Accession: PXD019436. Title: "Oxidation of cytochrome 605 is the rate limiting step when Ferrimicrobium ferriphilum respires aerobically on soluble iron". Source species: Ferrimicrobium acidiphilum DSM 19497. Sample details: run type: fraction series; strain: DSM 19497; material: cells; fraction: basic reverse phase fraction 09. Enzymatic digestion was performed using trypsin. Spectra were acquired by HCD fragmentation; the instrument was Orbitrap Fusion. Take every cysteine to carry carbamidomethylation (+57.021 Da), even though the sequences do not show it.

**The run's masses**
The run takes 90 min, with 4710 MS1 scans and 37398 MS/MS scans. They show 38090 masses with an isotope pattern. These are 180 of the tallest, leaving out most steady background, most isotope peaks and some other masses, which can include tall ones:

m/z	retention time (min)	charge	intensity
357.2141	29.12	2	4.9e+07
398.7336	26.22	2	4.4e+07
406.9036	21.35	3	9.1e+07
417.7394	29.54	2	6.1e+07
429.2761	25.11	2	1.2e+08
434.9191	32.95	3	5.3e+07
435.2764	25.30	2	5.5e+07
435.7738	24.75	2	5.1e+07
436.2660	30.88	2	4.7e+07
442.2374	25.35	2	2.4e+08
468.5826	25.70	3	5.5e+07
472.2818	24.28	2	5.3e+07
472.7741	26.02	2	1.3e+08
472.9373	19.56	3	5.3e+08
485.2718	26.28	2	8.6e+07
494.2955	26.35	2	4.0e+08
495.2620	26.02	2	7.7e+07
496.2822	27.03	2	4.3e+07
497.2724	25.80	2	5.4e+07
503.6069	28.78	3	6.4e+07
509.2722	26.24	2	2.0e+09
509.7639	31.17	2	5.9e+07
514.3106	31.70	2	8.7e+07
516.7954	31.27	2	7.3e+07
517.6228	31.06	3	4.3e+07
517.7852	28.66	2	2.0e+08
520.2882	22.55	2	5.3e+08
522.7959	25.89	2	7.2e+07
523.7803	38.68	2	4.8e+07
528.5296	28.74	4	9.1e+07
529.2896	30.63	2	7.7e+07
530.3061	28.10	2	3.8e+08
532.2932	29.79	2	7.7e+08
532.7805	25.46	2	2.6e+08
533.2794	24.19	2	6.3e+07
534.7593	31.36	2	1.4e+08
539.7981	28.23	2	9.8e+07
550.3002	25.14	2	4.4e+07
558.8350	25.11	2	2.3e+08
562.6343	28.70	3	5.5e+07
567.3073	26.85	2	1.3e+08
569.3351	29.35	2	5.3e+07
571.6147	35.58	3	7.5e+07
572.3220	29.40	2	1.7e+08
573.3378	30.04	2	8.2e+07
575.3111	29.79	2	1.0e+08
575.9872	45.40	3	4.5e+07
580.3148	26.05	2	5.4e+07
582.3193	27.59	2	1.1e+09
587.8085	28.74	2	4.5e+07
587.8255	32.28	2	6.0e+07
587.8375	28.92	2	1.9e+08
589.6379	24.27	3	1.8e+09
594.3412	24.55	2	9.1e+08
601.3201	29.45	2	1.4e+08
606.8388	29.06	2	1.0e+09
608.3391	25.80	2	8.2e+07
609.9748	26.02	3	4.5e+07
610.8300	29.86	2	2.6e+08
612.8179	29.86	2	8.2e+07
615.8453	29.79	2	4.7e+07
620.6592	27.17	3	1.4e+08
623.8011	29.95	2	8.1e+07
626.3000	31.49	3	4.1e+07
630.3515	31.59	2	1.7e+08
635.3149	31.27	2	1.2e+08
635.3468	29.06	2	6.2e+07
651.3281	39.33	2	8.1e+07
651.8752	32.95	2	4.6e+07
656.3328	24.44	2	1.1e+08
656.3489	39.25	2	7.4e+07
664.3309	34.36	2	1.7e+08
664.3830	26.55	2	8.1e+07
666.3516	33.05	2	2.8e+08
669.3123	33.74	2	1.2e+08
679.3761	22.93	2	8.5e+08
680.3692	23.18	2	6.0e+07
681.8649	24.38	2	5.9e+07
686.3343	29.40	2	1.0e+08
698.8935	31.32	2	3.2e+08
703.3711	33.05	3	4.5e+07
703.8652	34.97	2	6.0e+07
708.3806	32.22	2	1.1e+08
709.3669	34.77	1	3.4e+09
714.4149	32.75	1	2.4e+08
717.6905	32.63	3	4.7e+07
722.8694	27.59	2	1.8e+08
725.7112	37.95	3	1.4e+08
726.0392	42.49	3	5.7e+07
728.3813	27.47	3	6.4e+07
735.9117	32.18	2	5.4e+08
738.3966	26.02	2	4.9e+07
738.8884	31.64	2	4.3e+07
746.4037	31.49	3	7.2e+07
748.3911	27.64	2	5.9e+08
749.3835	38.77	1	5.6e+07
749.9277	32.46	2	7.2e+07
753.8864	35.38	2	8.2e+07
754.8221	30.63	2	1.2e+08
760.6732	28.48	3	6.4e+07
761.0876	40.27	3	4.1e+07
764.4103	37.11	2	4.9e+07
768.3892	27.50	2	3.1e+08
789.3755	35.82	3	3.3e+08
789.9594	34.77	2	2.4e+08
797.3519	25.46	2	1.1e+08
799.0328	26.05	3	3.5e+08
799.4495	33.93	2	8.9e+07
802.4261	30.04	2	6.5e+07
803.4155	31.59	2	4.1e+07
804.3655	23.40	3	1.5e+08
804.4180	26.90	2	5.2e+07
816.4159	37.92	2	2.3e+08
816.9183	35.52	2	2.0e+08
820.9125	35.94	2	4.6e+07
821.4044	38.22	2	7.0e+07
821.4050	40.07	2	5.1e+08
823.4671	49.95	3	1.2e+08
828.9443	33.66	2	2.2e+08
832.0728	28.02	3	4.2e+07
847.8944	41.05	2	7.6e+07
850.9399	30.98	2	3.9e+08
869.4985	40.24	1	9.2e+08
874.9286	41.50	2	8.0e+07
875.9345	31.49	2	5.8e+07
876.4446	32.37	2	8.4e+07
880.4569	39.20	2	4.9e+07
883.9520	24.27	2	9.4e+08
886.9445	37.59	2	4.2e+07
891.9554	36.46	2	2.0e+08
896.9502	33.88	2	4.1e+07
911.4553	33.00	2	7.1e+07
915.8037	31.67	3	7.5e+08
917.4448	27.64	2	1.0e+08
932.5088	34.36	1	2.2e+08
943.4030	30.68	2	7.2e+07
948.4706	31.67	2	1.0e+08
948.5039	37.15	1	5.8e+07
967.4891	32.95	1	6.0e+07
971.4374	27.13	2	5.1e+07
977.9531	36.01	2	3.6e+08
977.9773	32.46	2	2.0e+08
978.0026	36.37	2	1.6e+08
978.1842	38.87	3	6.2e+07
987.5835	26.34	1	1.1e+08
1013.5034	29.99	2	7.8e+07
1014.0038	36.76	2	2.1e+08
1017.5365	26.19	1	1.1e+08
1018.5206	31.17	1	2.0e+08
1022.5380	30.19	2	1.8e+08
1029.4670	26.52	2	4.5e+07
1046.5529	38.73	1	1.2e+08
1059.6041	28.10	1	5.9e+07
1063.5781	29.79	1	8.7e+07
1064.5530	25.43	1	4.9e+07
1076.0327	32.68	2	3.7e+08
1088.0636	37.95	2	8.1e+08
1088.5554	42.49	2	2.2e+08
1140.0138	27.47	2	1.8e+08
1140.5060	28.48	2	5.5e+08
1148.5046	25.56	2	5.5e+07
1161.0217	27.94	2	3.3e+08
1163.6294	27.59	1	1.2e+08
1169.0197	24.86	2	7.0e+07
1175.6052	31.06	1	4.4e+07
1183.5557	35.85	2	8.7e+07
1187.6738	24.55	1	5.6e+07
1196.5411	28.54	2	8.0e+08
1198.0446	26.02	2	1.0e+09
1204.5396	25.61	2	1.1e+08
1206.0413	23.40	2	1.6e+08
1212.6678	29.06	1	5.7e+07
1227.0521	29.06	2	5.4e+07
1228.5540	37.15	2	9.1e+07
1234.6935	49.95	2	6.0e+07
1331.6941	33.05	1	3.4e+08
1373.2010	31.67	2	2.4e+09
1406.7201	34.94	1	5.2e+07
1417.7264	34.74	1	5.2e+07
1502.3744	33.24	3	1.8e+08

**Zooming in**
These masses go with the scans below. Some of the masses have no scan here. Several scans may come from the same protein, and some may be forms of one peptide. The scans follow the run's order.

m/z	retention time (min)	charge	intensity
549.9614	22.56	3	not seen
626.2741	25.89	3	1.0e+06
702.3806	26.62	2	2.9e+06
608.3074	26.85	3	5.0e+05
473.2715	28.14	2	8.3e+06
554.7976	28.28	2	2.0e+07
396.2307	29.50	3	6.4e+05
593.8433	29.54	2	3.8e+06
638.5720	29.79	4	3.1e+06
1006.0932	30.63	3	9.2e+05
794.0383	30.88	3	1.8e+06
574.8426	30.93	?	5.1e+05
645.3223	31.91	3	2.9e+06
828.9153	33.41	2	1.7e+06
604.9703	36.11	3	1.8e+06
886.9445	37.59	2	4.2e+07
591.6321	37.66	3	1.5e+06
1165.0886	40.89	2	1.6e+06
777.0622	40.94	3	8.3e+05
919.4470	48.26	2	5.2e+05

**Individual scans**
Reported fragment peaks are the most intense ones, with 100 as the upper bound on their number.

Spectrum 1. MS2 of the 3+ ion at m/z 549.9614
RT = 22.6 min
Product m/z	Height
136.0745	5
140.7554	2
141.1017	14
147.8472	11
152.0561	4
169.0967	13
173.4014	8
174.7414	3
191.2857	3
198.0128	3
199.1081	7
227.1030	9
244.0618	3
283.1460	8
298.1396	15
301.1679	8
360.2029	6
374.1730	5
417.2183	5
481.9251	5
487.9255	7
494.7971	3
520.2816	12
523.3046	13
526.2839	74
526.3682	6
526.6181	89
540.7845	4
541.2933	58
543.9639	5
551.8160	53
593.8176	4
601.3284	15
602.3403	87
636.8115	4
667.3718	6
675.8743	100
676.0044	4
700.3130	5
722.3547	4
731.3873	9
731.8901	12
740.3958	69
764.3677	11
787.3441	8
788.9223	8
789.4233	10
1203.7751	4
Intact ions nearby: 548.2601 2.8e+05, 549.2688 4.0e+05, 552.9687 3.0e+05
Leading candidate: APQ[+0.9840]FTGGGIVHGPRPR
Conf.: high, 99%
Source protein: Large ribosomal subunit protein uL4 (rplD, A0A0D8FWT1)
Explained peaks: a(2) (141.1017) | b(2) (169.0967) | internal PQ[+0.9840]-CO (199.1081) | internal PQ[+0.9840] (227.1030) | b(3) (298.1396) | y(6)²⁺ (360.2029) | internal PQ[+0.9840]F (374.1730) | y(9)²⁺ (494.7971) | y(10)²⁺ (523.3046) | y(15)³⁺ (526.2839) | y(15)³⁺+i (526.6181) | p-H2O³⁺ (543.9639) | y(11)²⁺ (551.8160) | y(12)²⁺ (602.3403) | y(13)²⁺ (675.8743) | y(14)-H2O²⁺ (731.3873) | y(14)-H2O²⁺+i (731.8901) | y(14)²⁺ (740.3958) | y(15)²⁺ (788.9223) | y(15)²⁺+i (789.4233)

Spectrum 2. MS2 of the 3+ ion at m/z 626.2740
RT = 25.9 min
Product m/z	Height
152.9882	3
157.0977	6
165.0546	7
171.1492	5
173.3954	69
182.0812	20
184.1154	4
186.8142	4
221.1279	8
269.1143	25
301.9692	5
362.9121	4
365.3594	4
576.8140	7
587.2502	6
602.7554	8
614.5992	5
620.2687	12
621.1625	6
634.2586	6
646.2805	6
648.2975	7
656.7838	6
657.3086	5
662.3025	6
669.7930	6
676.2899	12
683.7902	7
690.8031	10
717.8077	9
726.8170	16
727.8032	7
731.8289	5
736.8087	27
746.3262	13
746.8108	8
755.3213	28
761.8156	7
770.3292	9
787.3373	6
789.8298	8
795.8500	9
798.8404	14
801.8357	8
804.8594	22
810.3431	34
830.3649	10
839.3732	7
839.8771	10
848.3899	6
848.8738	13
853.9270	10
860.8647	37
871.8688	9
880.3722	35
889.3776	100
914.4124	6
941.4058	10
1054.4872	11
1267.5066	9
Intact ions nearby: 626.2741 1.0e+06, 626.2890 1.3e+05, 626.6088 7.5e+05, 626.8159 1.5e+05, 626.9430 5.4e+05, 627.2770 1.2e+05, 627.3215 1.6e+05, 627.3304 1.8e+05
Leading candidate: VGTFCFNHHEHLESY
Conf.: high, 99%
Source protein: Long-chain-fatty-acid--CoA ligase (FEAC_23600, A0A0D8FRX7)
Explained peaks: b(2) (157.0977) | y(1) (182.0812) | y(2) (269.1143) | p-H2O³⁺ (620.2687) | y(5) (648.2975) | y(10)²⁺ (656.7838) | b(11)²⁺ (683.7902) | y(11)-H2O²⁺ (727.8032) | b(12)-NH3²⁺ (731.8289) | y(11)²⁺ (736.8087) | b(13)-H2O²⁺ (795.8500) | y(12)-NH3²⁺ (801.8357) | b(13)²⁺ (804.8594) | y(12)²⁺ (810.3431) | b(14)-H2O²⁺ (839.3732) | b(14)-H2O²⁺+i (839.8771) | y(13)²⁺ (860.8647) | y(14)-H2O²⁺ (880.3722) | y(14)²⁺ (889.3776) | y(7) (914.4124)

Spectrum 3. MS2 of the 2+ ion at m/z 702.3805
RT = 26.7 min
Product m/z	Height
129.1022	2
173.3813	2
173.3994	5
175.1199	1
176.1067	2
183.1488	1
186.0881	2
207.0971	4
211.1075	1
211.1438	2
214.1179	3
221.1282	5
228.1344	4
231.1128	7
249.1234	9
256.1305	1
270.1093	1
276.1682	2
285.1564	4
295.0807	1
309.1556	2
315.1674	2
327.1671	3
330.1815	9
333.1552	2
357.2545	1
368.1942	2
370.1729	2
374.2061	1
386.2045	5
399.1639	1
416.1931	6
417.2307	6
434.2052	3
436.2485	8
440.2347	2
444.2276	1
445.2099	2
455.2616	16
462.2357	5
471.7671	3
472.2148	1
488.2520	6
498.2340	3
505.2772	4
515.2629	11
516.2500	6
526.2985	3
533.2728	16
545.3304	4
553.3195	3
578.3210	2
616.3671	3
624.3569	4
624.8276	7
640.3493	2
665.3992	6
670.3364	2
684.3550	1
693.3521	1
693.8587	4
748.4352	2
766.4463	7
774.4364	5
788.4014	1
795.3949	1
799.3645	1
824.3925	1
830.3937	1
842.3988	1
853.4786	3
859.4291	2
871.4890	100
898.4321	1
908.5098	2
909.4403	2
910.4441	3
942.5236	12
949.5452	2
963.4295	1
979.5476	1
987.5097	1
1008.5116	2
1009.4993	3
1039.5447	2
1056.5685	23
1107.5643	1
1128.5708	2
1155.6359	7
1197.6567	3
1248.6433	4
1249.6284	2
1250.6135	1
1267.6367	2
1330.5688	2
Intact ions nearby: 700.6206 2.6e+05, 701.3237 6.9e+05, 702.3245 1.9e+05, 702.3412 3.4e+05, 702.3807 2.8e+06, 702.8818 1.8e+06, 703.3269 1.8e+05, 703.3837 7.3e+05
Leading candidate: no confident match
Seems to contain ions of: VQLEEGPGHYAGTAM[+15.9949]PGNAGNIALAGHR (4+), giving y(1) (175.1199) | b(2) (228.1344) | y(4) (440.2347) | y(5) (553.3195) | y(6) (624.3569) | y(9) (908.5098) | y(10) (979.5476)

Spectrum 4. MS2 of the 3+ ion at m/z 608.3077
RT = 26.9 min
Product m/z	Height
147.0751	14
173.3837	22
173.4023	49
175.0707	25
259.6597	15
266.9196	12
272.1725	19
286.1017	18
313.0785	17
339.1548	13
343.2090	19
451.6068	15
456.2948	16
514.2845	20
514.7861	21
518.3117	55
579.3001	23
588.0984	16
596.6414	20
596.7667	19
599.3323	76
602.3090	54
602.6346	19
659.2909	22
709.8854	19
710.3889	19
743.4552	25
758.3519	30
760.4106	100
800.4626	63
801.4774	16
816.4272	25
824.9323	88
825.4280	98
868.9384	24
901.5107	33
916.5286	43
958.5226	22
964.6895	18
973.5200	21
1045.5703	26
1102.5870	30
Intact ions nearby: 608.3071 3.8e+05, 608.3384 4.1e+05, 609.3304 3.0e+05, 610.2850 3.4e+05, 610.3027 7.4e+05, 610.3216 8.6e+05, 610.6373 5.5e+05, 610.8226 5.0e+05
Leading candidate: SSETEVHHGVQ[+0.9840]IPVFR
Conf.: fairly high, 85%
Source protein: Phospho-2-dehydro-3-deoxyheptonate aldolase (aroH1, A0A0D8FY20)
Explained peaks: a(2) (147.0751) | b(2) (175.0707) | y(4)²⁺ (259.6597) | b(3)-H2O (286.1017) | y(4) (518.3117) | y(15)³⁺ (579.3001) | b(11)²⁺ (596.7667) | p-H2O³⁺ (602.3090) | p-NH3³⁺ (602.6346) | y(12)²⁺ (709.8854) | y(12)²⁺+i (710.3889) | y(13)²⁺ (760.4106) | y(14)²⁺ (824.9323) | y(14)²⁺+i (825.4280) | y(8) (916.5286)

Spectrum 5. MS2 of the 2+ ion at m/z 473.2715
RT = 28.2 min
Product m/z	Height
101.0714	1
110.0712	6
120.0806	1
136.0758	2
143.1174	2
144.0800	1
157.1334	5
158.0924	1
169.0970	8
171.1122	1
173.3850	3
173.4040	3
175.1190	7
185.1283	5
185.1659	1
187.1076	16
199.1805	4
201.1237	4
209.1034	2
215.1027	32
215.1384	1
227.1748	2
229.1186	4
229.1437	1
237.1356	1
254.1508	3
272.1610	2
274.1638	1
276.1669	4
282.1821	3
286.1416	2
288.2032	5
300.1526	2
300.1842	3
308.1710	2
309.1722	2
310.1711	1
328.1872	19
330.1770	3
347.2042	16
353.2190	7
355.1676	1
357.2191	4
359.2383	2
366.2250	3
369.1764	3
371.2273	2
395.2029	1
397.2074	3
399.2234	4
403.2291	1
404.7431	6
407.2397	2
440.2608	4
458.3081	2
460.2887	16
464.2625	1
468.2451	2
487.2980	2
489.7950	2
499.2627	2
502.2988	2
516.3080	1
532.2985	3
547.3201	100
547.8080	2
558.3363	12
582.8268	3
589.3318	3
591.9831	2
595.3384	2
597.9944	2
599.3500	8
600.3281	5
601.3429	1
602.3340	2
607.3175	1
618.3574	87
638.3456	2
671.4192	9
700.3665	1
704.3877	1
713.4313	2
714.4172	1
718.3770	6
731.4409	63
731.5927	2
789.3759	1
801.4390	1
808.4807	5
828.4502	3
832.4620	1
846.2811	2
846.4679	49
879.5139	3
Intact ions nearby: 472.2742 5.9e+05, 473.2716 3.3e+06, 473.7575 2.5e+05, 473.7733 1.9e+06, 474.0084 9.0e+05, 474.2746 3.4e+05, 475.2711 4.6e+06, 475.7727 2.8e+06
Leading candidate: VDLASIATR
Conf.: high, 99%
Source protein: Uroporphyrinogen decarboxylase (hemE, A0A0D8FWD2)
Explained peaks: internal LA-CO (157.1334) | y(1)-NH3 (158.0924) | y(1) (175.1190) | internal LA (185.1283) | a(2) (187.1076) | internal SI (201.1237) | b(2) (215.1027) | internal DL (229.1186) | internal LAS-H2O (254.1508) | internal LAS (272.1610) | y(5)²⁺ (274.1638) | y(2) (276.1669) | b(3) (328.1872) | y(3)-NH3 (330.1770) | y(3) (347.2042) | y(7)-H2O²⁺ (357.2191) | y(7)²⁺ (366.2250) | a(4) (371.2273) | b(4) (399.2234) | y(4) (460.2887) | p-H2O²⁺ (464.2625) | b(5)-H2O (468.2451) | y(5) (547.3201) | y(6) (618.3574) | y(7)-H2O (713.4313) | y(7)-NH3 (714.4172) | y(7) (731.4409) | y(8)-H2O (828.4502) | y(8) (846.4679)
Probably co-isolated: VAVHPDISPVDLR (3+), giving b(2) (171.1122) | y(2) (288.2032) | y(3) (403.2291) | b(4) (407.2397) | y(4) (502.2988) | y(5) (599.3500)

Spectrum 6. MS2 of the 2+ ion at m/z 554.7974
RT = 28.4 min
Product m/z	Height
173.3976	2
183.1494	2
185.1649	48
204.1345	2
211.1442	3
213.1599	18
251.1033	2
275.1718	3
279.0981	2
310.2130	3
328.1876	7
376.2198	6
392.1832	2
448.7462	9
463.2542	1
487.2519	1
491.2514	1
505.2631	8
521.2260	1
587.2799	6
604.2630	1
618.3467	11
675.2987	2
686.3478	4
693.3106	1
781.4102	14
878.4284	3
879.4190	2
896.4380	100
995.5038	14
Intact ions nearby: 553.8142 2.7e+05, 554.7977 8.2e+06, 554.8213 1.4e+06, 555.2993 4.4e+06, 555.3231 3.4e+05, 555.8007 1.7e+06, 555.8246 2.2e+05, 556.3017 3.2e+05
Leading candidate: LVDYLETAGK
Conf.: high, 99%
Source protein: Long-chain-fatty-acid--CoA ligase (FEAC_23600, A0A0D8FRX7)
Explained peaks: a(2) (185.1649) | y(2) (204.1345) | b(2) (213.1599) | internal DY-CO (251.1033) | y(3) (275.1718) | internal DY (279.0981) | b(3) (328.1876) | y(4) (376.2198) | internal DYL (392.1832) | a(4) (463.2542) | y(5)-H2O (487.2519) | b(4) (491.2514) | y(5) (505.2631) | internal DYLE (521.2260) | y(6) (618.3467) | y(7) (781.4102) | y(8)-H2O (878.4284) | y(8)-NH3 (879.4190) | y(8) (896.4380) | y(9) (995.5038)

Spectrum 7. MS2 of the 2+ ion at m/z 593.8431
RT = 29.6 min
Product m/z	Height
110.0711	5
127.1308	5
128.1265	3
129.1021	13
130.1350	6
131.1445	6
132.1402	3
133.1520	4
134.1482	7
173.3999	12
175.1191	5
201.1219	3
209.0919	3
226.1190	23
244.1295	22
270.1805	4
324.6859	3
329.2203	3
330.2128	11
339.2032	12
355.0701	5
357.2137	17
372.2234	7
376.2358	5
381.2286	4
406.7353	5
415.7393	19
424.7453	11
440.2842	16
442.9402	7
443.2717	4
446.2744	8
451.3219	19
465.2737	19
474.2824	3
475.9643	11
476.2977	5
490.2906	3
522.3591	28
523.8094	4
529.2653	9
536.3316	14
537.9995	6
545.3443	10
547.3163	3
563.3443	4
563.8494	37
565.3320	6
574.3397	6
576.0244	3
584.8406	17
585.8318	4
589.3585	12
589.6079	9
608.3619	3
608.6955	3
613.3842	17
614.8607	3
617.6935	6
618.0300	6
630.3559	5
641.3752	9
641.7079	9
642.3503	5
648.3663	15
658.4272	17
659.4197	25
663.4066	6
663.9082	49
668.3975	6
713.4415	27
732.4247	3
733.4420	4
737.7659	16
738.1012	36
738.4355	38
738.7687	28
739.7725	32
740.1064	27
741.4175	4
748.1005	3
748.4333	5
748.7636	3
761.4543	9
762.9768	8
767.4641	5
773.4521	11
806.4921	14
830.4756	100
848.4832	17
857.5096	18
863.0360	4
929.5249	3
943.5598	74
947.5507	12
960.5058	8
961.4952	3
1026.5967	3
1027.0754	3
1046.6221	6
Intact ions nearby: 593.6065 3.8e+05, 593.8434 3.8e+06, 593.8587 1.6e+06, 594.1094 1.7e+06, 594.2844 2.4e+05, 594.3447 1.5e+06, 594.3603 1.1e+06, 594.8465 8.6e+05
Leading candidate: DKLGDLVTAVR
Conf.: high, 99%
Source protein: Phospho-2-dehydro-3-deoxyheptonate aldolase (aroH1, A0A0D8FY20)
Explained peaks: y(1) (175.1191) | b(2)-H2O (226.1190) | b(2) (244.1295) | a(3) (329.2203) | b(3)-H2O (339.2032) | b(3) (357.2137) | y(8)-H2O²⁺ (406.7353) | y(8)²⁺ (415.7393) | y(4) (446.2744) | b(5) (529.2653) | y(10)²⁺ (536.3316) | y(5) (545.3443) | p-H2O²⁺ (584.8406) | b(6) (642.3503) | y(6) (658.4272) | b(7) (741.4175) | y(7) (773.4521) | y(8) (830.4756) | y(9) (943.5598)

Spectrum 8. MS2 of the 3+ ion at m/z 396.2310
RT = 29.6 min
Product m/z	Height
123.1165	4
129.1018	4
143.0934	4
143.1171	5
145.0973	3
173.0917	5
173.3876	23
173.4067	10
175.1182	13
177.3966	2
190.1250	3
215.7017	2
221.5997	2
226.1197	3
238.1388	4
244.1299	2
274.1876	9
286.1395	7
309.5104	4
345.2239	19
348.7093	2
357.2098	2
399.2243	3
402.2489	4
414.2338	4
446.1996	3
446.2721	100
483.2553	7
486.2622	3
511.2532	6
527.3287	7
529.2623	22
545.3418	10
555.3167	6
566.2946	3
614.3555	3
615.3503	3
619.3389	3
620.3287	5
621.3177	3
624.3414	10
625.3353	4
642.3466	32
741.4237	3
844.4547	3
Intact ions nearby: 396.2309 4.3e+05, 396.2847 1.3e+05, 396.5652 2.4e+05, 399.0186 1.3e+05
The same neutral mass as scan 7, at another charge and at about the same time. Recurring here: scan 7's b(2), b(3), b(5), b(6), b(7), y(1), y(4) and y(5).
Leading candidate: DKLGDLVTAVR
Conf.: high, 99%
Source protein: Phospho-2-dehydro-3-deoxyheptonate aldolase (aroH1, A0A0D8FY20)
Explained peaks: internal TA-CO (145.0973) | internal TA (173.0917) | y(1) (175.1182) | b(2)-H2O (226.1197) | b(2) (244.1299) | y(2) (274.1876) | internal LGD (286.1395) | y(3) (345.2239) | b(3) (357.2098) | internal LGDL (399.2243) | b(4) (414.2338) | y(4) (446.2721) | b(5)-H2O (511.2532) | y(5)-H2O (527.3287) | b(5) (529.2623) | y(5) (545.3418) | a(6) (614.3555) | b(6)-H2O (624.3414) | b(6) (642.3466) | b(7) (741.4237)

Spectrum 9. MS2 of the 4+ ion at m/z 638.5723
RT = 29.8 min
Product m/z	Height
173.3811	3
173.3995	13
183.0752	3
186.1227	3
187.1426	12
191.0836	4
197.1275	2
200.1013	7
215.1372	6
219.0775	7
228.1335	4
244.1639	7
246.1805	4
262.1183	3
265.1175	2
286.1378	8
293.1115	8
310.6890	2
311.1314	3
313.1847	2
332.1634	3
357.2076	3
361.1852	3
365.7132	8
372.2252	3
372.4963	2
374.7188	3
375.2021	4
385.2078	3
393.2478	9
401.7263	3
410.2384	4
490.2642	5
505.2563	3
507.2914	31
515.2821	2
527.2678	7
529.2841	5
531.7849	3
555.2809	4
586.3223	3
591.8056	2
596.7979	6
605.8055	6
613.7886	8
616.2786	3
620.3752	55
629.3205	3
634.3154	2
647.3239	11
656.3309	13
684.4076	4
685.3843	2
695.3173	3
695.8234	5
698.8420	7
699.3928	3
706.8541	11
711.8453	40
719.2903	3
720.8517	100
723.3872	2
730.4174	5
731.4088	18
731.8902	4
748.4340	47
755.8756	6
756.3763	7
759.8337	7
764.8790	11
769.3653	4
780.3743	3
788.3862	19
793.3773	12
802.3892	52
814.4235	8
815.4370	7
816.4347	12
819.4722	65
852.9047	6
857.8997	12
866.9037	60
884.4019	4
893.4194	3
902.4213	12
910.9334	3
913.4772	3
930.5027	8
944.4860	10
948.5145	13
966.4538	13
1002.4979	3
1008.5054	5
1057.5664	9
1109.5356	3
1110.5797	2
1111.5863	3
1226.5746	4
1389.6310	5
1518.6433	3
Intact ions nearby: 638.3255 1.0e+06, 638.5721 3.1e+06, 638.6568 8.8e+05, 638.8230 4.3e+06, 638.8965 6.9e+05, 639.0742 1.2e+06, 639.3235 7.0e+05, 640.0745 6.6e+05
Leading candidate: TLGKDAIDGHTTTEYEAQINFVK
Conf.: high, 99%
Source protein: Lipoprotein LprG (FEAC_11590, A0A0D8FUR9)
Explained peaks: internal GK (186.1227) | a(2) (187.1426) | y(3)²⁺ (197.1275) | internal AQ (200.1013) | b(2) (215.1372) | internal IN (228.1335) | a(3) (244.1639) | y(2) (246.1805) | internal NF (262.1183) | internal EY-CO (265.1175) | internal IDG (286.1378) | internal EY (293.1115) | y(5)²⁺ (310.6890) | internal AQI (313.1847) | internal NFV (361.1852) | y(6)²⁺ (374.7188) | internal INF (375.2021) | y(3) (393.2478) | y(7)-NH3²⁺ (401.7263) | y(7)²⁺ (410.2384) | y(4)-NH3 (490.2642) | y(4) (507.2914) | b(5) (515.2821) | b(11)²⁺ (555.2809) | b(6) (586.3223) | b(12)-H2O²⁺ (596.7979) | b(12)²⁺ (605.8055) | y(5) (620.3752) | p-NH3⁴⁺ (634.3154) | b(13)-H2O²⁺ (647.3239) | b(13)²⁺ (656.3309) | b(7) (699.3928) | b(14)-H2O²⁺ (711.8453) | b(14)²⁺ (720.8517) | y(6)-NH3 (731.4088) | y(6) (748.4340) | b(21)³⁺ (769.3653) | b(15)-H2O²⁺ (793.3773) | b(15)²⁺ (802.3892) | b(8) (814.4235) | y(7) (819.4722) | b(16)-H2O²⁺ (857.8997) | b(16)²⁺ (866.9037) | b(17)-H2O²⁺ (893.4194) | b(17)²⁺ (902.4213) | y(8)-H2O (930.5027) | y(8) (948.5145) | b(18)²⁺ (966.4538) | b(10) (1008.5054) | y(9) (1111.5863)

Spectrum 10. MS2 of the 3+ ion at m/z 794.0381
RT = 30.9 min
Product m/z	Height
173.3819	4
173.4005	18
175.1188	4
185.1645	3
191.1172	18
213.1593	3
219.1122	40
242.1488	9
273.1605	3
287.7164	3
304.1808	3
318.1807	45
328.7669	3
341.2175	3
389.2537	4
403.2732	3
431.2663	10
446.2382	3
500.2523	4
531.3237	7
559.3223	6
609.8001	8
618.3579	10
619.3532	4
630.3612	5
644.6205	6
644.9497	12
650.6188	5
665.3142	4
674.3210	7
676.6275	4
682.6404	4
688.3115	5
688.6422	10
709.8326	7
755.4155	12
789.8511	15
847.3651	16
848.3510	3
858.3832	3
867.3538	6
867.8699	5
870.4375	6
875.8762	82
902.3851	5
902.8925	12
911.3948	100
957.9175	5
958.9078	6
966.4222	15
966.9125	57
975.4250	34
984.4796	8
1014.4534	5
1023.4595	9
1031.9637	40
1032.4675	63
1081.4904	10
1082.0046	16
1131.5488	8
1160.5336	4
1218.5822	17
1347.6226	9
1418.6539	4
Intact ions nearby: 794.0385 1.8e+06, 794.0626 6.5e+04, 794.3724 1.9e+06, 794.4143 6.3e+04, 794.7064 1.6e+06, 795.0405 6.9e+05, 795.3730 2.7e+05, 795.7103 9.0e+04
Leading candidate: AFVLQAGDCAESFNDHSAATIR
Conf.: high, 99%
Source protein: Phospho-2-dehydro-3-deoxyheptonate aldolase (aroH1, A0A0D8FY20)
Explained peaks: y(1) (175.1188) | internal VL-CO (185.1645) | a(2) (191.1172) | internal VL (213.1593) | b(2) (219.1122) | internal LQ (242.1488) | b(3) (318.1807) | internal VLQ (341.2175) | y(3) (389.2537) | a(4) (403.2732) | b(4) (431.2663) | y(5) (531.3237) | b(5) (559.3223) | y(11)²⁺ (609.8001) | y(6) (618.3579) | b(6) (630.3612) | y(12)-H2O²⁺ (665.3142) | y(12)²⁺ (674.3210) | y(19)³⁺ (688.3115) | y(19)³⁺+i (688.6422) | y(13)²⁺ (709.8326) | y(7) (755.4155) | y(14)²⁺ (789.8511) | y(15)²⁺ (847.3651) | y(16)-NH3²⁺ (867.3538) | y(8) (870.4375) | y(16)²⁺ (875.8762) | y(17)-H2O²⁺ (902.3851) | y(17)-NH3²⁺ (902.8925) | y(17)²⁺ (911.3948) | y(18)-H2O²⁺ (966.4222) | y(18)-NH3²⁺ (966.9125) | y(18)²⁺ (975.4250) | y(9) (984.4796) | y(19)-NH3²⁺ (1023.4595) | y(19)²⁺ (1031.9637) | y(19)²⁺+i (1032.4675) | y(20)²⁺ (1081.4904) | y(10) (1131.5488) | y(11) (1218.5822) | y(12) (1347.6226) | y(13) (1418.6539)

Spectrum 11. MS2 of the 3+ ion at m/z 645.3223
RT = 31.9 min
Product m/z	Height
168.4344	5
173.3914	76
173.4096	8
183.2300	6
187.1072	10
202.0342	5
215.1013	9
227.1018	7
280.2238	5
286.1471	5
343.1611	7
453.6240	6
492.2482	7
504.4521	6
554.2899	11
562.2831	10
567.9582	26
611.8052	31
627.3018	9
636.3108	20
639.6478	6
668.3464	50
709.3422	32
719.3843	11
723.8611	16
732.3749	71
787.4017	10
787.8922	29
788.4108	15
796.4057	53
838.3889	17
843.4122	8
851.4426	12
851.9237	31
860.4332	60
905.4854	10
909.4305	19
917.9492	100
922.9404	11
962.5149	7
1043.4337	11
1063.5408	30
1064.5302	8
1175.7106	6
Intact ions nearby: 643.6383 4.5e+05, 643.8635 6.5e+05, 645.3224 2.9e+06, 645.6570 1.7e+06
Leading candidate: VDQQQLDRLEGWYQR
Conf.: high, 99%
Source protein: Inner membrane protein YohD (yohD, A0A0D8FR56)
Explained peaks: a(2) (187.1072) | b(2) (215.1013) | y(2)-NH3 (286.1471) | b(3) (343.1611) | b(8)²⁺ (492.2482) | y(8)²⁺ (554.2899) | y(9)²⁺ (611.8052) | p-NH3³⁺ (639.6478) | y(10)²⁺ (668.3464) | y(5) (709.3422) | y(11)-NH3²⁺ (723.8611) | y(11)²⁺ (732.3749) | y(12)-H2O²⁺ (787.4017) | y(12)-NH3²⁺ (787.8922) | y(12)²⁺ (796.4057) | y(6) (838.3889) | y(13)-NH3²⁺ (851.9237) | y(13)²⁺ (860.4332) | y(14)-NH3²⁺ (909.4305) | y(14)²⁺ (917.9492)

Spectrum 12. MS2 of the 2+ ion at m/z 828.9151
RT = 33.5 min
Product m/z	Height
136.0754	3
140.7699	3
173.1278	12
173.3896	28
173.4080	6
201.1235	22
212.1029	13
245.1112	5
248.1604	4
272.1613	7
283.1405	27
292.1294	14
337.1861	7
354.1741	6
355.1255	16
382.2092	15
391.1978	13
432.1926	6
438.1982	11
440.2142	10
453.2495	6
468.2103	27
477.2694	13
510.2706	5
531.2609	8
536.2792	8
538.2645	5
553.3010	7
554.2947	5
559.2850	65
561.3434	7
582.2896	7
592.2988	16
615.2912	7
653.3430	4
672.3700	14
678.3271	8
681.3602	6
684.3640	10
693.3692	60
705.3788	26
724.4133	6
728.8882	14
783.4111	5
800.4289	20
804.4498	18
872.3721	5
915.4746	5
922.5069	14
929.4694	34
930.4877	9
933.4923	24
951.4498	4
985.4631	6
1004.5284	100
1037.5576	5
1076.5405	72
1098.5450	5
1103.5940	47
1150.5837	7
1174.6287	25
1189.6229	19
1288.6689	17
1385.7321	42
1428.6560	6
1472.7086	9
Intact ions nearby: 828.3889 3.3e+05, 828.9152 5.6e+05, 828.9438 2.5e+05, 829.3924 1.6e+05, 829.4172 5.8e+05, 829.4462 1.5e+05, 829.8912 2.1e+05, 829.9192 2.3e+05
Leading candidate: IAN[-17.0265]GEIFEQIPASER
Conf.: medium, 70%
Source protein: Lipoprotein LprG (FEAC_11590, A0A0D8FUR9), if the peptide is right
Explained peaks: internal AN[-17.0265]GE (355.1255) | y(3) (391.1978) | a(5) (440.2142) | b(5) (468.2103) | y(5) (559.2850) | y(6) (672.3700) | y(7) (800.4289) | y(8) (929.4694) | b(9) (985.4631) | y(9) (1076.5405) | b(10) (1098.5450) | y(10) (1189.6229) | y(13) (1472.7086)

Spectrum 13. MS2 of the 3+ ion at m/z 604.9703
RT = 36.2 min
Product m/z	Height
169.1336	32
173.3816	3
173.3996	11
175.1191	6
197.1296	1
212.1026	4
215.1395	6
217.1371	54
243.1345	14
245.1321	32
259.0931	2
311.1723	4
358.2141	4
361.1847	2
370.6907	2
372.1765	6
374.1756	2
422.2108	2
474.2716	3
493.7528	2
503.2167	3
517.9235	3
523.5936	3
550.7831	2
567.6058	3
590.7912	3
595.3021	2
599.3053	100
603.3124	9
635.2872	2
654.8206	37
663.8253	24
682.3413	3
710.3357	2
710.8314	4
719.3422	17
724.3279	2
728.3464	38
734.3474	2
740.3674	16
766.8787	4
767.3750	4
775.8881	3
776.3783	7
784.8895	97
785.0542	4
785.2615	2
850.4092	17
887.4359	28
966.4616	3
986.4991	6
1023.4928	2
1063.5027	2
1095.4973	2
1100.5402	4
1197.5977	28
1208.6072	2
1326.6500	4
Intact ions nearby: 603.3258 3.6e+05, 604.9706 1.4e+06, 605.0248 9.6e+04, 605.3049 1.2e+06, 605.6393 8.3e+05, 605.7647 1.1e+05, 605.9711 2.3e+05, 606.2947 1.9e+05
Leading candidate: LMLEEPNVFHELADR
Conf.: high, 99%
Source protein: Uroporphyrinogen decarboxylase (hemE, A0A0D8FWD2)
Explained peaks: y(1) (175.1191) | internal PN (212.1026) | internal LE-CO (215.1395) | a(2) (217.1371) | internal LE (243.1345) | b(2) (245.1321) | internal EE (259.0931) | internal PNV (311.1723) | b(3) (358.2141) | y(3) (361.1847) | y(6)²⁺ (370.6907) | internal LEE (372.1765) | internal MLE (374.1756) | y(4) (474.2716) | y(8)²⁺ (493.7528) | internal MLEE (503.2167) | y(13)³⁺ (523.5936) | y(9)²⁺ (550.7831) | y(10)-NH3²⁺ (590.7912) | internal PNVFH (595.3021) | y(10)²⁺ (599.3053) | y(5) (603.3124) | y(11)-H2O²⁺ (654.8206) | y(11)²⁺ (663.8253) | y(12)-H2O²⁺ (719.3422) | y(12)²⁺ (728.3464) | y(6) (740.3674) | y(13)-H2O²⁺ (775.8881) | y(13)-NH3²⁺ (776.3783) | y(13)²⁺ (784.8895) | y(14)²⁺ (850.4092) | y(7) (887.4359) | y(8) (986.4991) | y(9) (1100.5402) | y(10) (1197.5977) | y(11) (1326.6500)

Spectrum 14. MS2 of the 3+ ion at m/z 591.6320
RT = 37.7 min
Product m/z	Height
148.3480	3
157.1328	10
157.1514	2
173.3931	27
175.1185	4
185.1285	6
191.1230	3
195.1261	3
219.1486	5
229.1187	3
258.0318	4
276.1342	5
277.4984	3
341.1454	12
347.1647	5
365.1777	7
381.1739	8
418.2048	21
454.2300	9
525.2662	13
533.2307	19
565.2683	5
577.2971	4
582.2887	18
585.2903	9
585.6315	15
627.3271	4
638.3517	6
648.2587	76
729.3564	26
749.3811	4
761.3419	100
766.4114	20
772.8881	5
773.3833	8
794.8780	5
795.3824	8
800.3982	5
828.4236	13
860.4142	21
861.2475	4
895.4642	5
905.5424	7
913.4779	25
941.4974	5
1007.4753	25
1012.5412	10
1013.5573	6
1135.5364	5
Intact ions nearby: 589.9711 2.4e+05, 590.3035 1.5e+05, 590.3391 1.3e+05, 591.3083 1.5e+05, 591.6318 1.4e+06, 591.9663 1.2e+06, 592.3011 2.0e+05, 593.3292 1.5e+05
Leading candidate: LAPDQLQFVIDDAGDR
Conf.: high, 99%
Source protein: Long-chain-fatty-acid--CoA ligase (FEAC_23600, A0A0D8FRX7)
Explained peaks: a(2) (157.1328) | y(1) (175.1185) | b(2) (185.1285) | internal ID (229.1187) | internal QF (276.1342) | internal PDQ (341.1454) | y(3) (347.1647) | y(7)²⁺ (381.1739) | y(4) (418.2048) | internal PDQL (454.2300) | b(5) (525.2662) | y(5) (533.2307) | internal PDQLQ (582.2887) | p-H2O³⁺ (585.6315) | b(6) (638.3517) | y(6) (648.2587) | internal PDQLQF (729.3564) | b(7)-NH3 (749.3811) | y(7) (761.3419) | b(7) (766.4114) | y(14)²⁺ (794.8780) | y(14)²⁺+i (795.3824) | y(8) (860.4142) | b(8)-H2O (895.4642) | b(8) (913.4779) | y(9) (1007.4753) | b(9) (1012.5412) | y(10) (1135.5364)

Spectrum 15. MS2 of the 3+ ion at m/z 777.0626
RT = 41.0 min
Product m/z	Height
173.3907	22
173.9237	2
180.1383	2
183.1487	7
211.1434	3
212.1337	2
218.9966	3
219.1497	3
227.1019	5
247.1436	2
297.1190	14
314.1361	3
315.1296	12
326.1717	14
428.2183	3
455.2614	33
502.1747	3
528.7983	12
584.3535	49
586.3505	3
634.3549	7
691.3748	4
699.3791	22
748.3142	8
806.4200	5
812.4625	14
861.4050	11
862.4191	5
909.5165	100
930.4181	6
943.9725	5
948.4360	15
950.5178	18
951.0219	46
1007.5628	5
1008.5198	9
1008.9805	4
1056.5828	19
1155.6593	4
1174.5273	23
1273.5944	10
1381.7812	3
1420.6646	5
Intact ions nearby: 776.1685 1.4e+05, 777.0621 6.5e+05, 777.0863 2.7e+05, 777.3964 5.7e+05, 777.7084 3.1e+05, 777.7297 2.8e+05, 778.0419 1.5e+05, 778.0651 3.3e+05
Leading candidate: FVDEQEISPEVFPIDPALQR
Conf.: high, 99%
Source protein: Methylmalonyl-CoA mutase (scpA1, A0A0D8FXW3)
Explained peaks: internal PI-CO (183.1487) | internal PI (211.1434) | a(2) (219.1497) | internal PE (227.1019) | b(2) (247.1436) | internal SPE (314.1361) | internal PEV (326.1717) | y(8)²⁺ (455.2614) | internal DEQE (502.1747) | y(9)²⁺ (528.7983) | y(5) (584.3535) | y(12)²⁺ (691.3748) | y(6) (699.3791) | b(6) (748.3142) | y(7) (812.4625) | b(7) (861.4050) | y(8) (909.5165) | b(8)-H2O (930.4181) | b(8) (948.4360) | y(9) (1056.5828) | y(10) (1155.6593) | b(10) (1174.5273) | b(11) (1273.5944) | b(12) (1420.6646)

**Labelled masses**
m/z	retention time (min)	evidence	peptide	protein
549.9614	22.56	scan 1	APQ[+0.9840]FTGGGIVHGPRPR	rplD
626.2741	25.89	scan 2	VGTFCFNHHEHLESY	Long-chain-fatty-acid--CoA ligase (A0A0D8FRX7)
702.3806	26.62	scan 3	unknown	-
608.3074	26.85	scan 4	SSETEVHHGVQ[+0.9840]IPVFR	aroH1
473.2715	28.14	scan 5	VDLASIATR	hemE
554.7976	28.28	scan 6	LVDYLETAGK	Long-chain-fatty-acid--CoA ligase (A0A0D8FRX7)
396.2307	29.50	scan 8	DKLGDLVTAVR	aroH1
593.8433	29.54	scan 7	DKLGDLVTAVR	aroH1
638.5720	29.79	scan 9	TLGKDAIDGHTTTEYEAQINFVK	Lipoprotein LprG (A0A0D8FUR9)
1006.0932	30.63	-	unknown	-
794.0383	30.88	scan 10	AFVLQAGDCAESFNDHSAATIR	aroH1
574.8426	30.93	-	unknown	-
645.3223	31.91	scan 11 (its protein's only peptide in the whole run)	VDQQQLDRLEGWYQR	yohD (rests on one peptide)
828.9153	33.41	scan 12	IAN[-17.0265]GEIFEQIPASER (uncertain)	Lipoprotein LprG (A0A0D8FUR9), if the peptide is right
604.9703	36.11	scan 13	LMLEEPNVFHELADR	hemE
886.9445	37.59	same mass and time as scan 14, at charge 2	LAPDQLQFVIDDAGDR	Long-chain-fatty-acid--CoA ligase (A0A0D8FRX7)
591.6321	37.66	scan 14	LAPDQLQFVIDDAGDR	Long-chain-fatty-acid--CoA ligase (A0A0D8FRX7)
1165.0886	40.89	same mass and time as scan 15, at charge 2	FVDEQEISPEVFPIDPALQR	scpA1
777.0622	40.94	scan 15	FVDEQEISPEVFPIDPALQR	scpA1
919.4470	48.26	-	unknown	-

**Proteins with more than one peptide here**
- Scans 2, 6 and 14: 3 peptides of Long-chain-fatty-acid--CoA ligase (FEAC_23600, A0A0D8FRX7). These scans cover residues 68-82, 99-114 and 359-368 of its 557 residues.
- Scans 4, 7, 8 and 10: 3 peptides of Phospho-2-dehydro-3-deoxyheptonate aldolase (aroH1, A0A0D8FY20). These scans cover residues 61-82, 118-133 and 330-340 of its 447 residues.
- Scans 5 and 13: 2 peptides of Uroporphyrinogen decarboxylase (hemE, A0A0D8FWD2). These scans cover residues 182-196 and 281-289 of its 366 residues.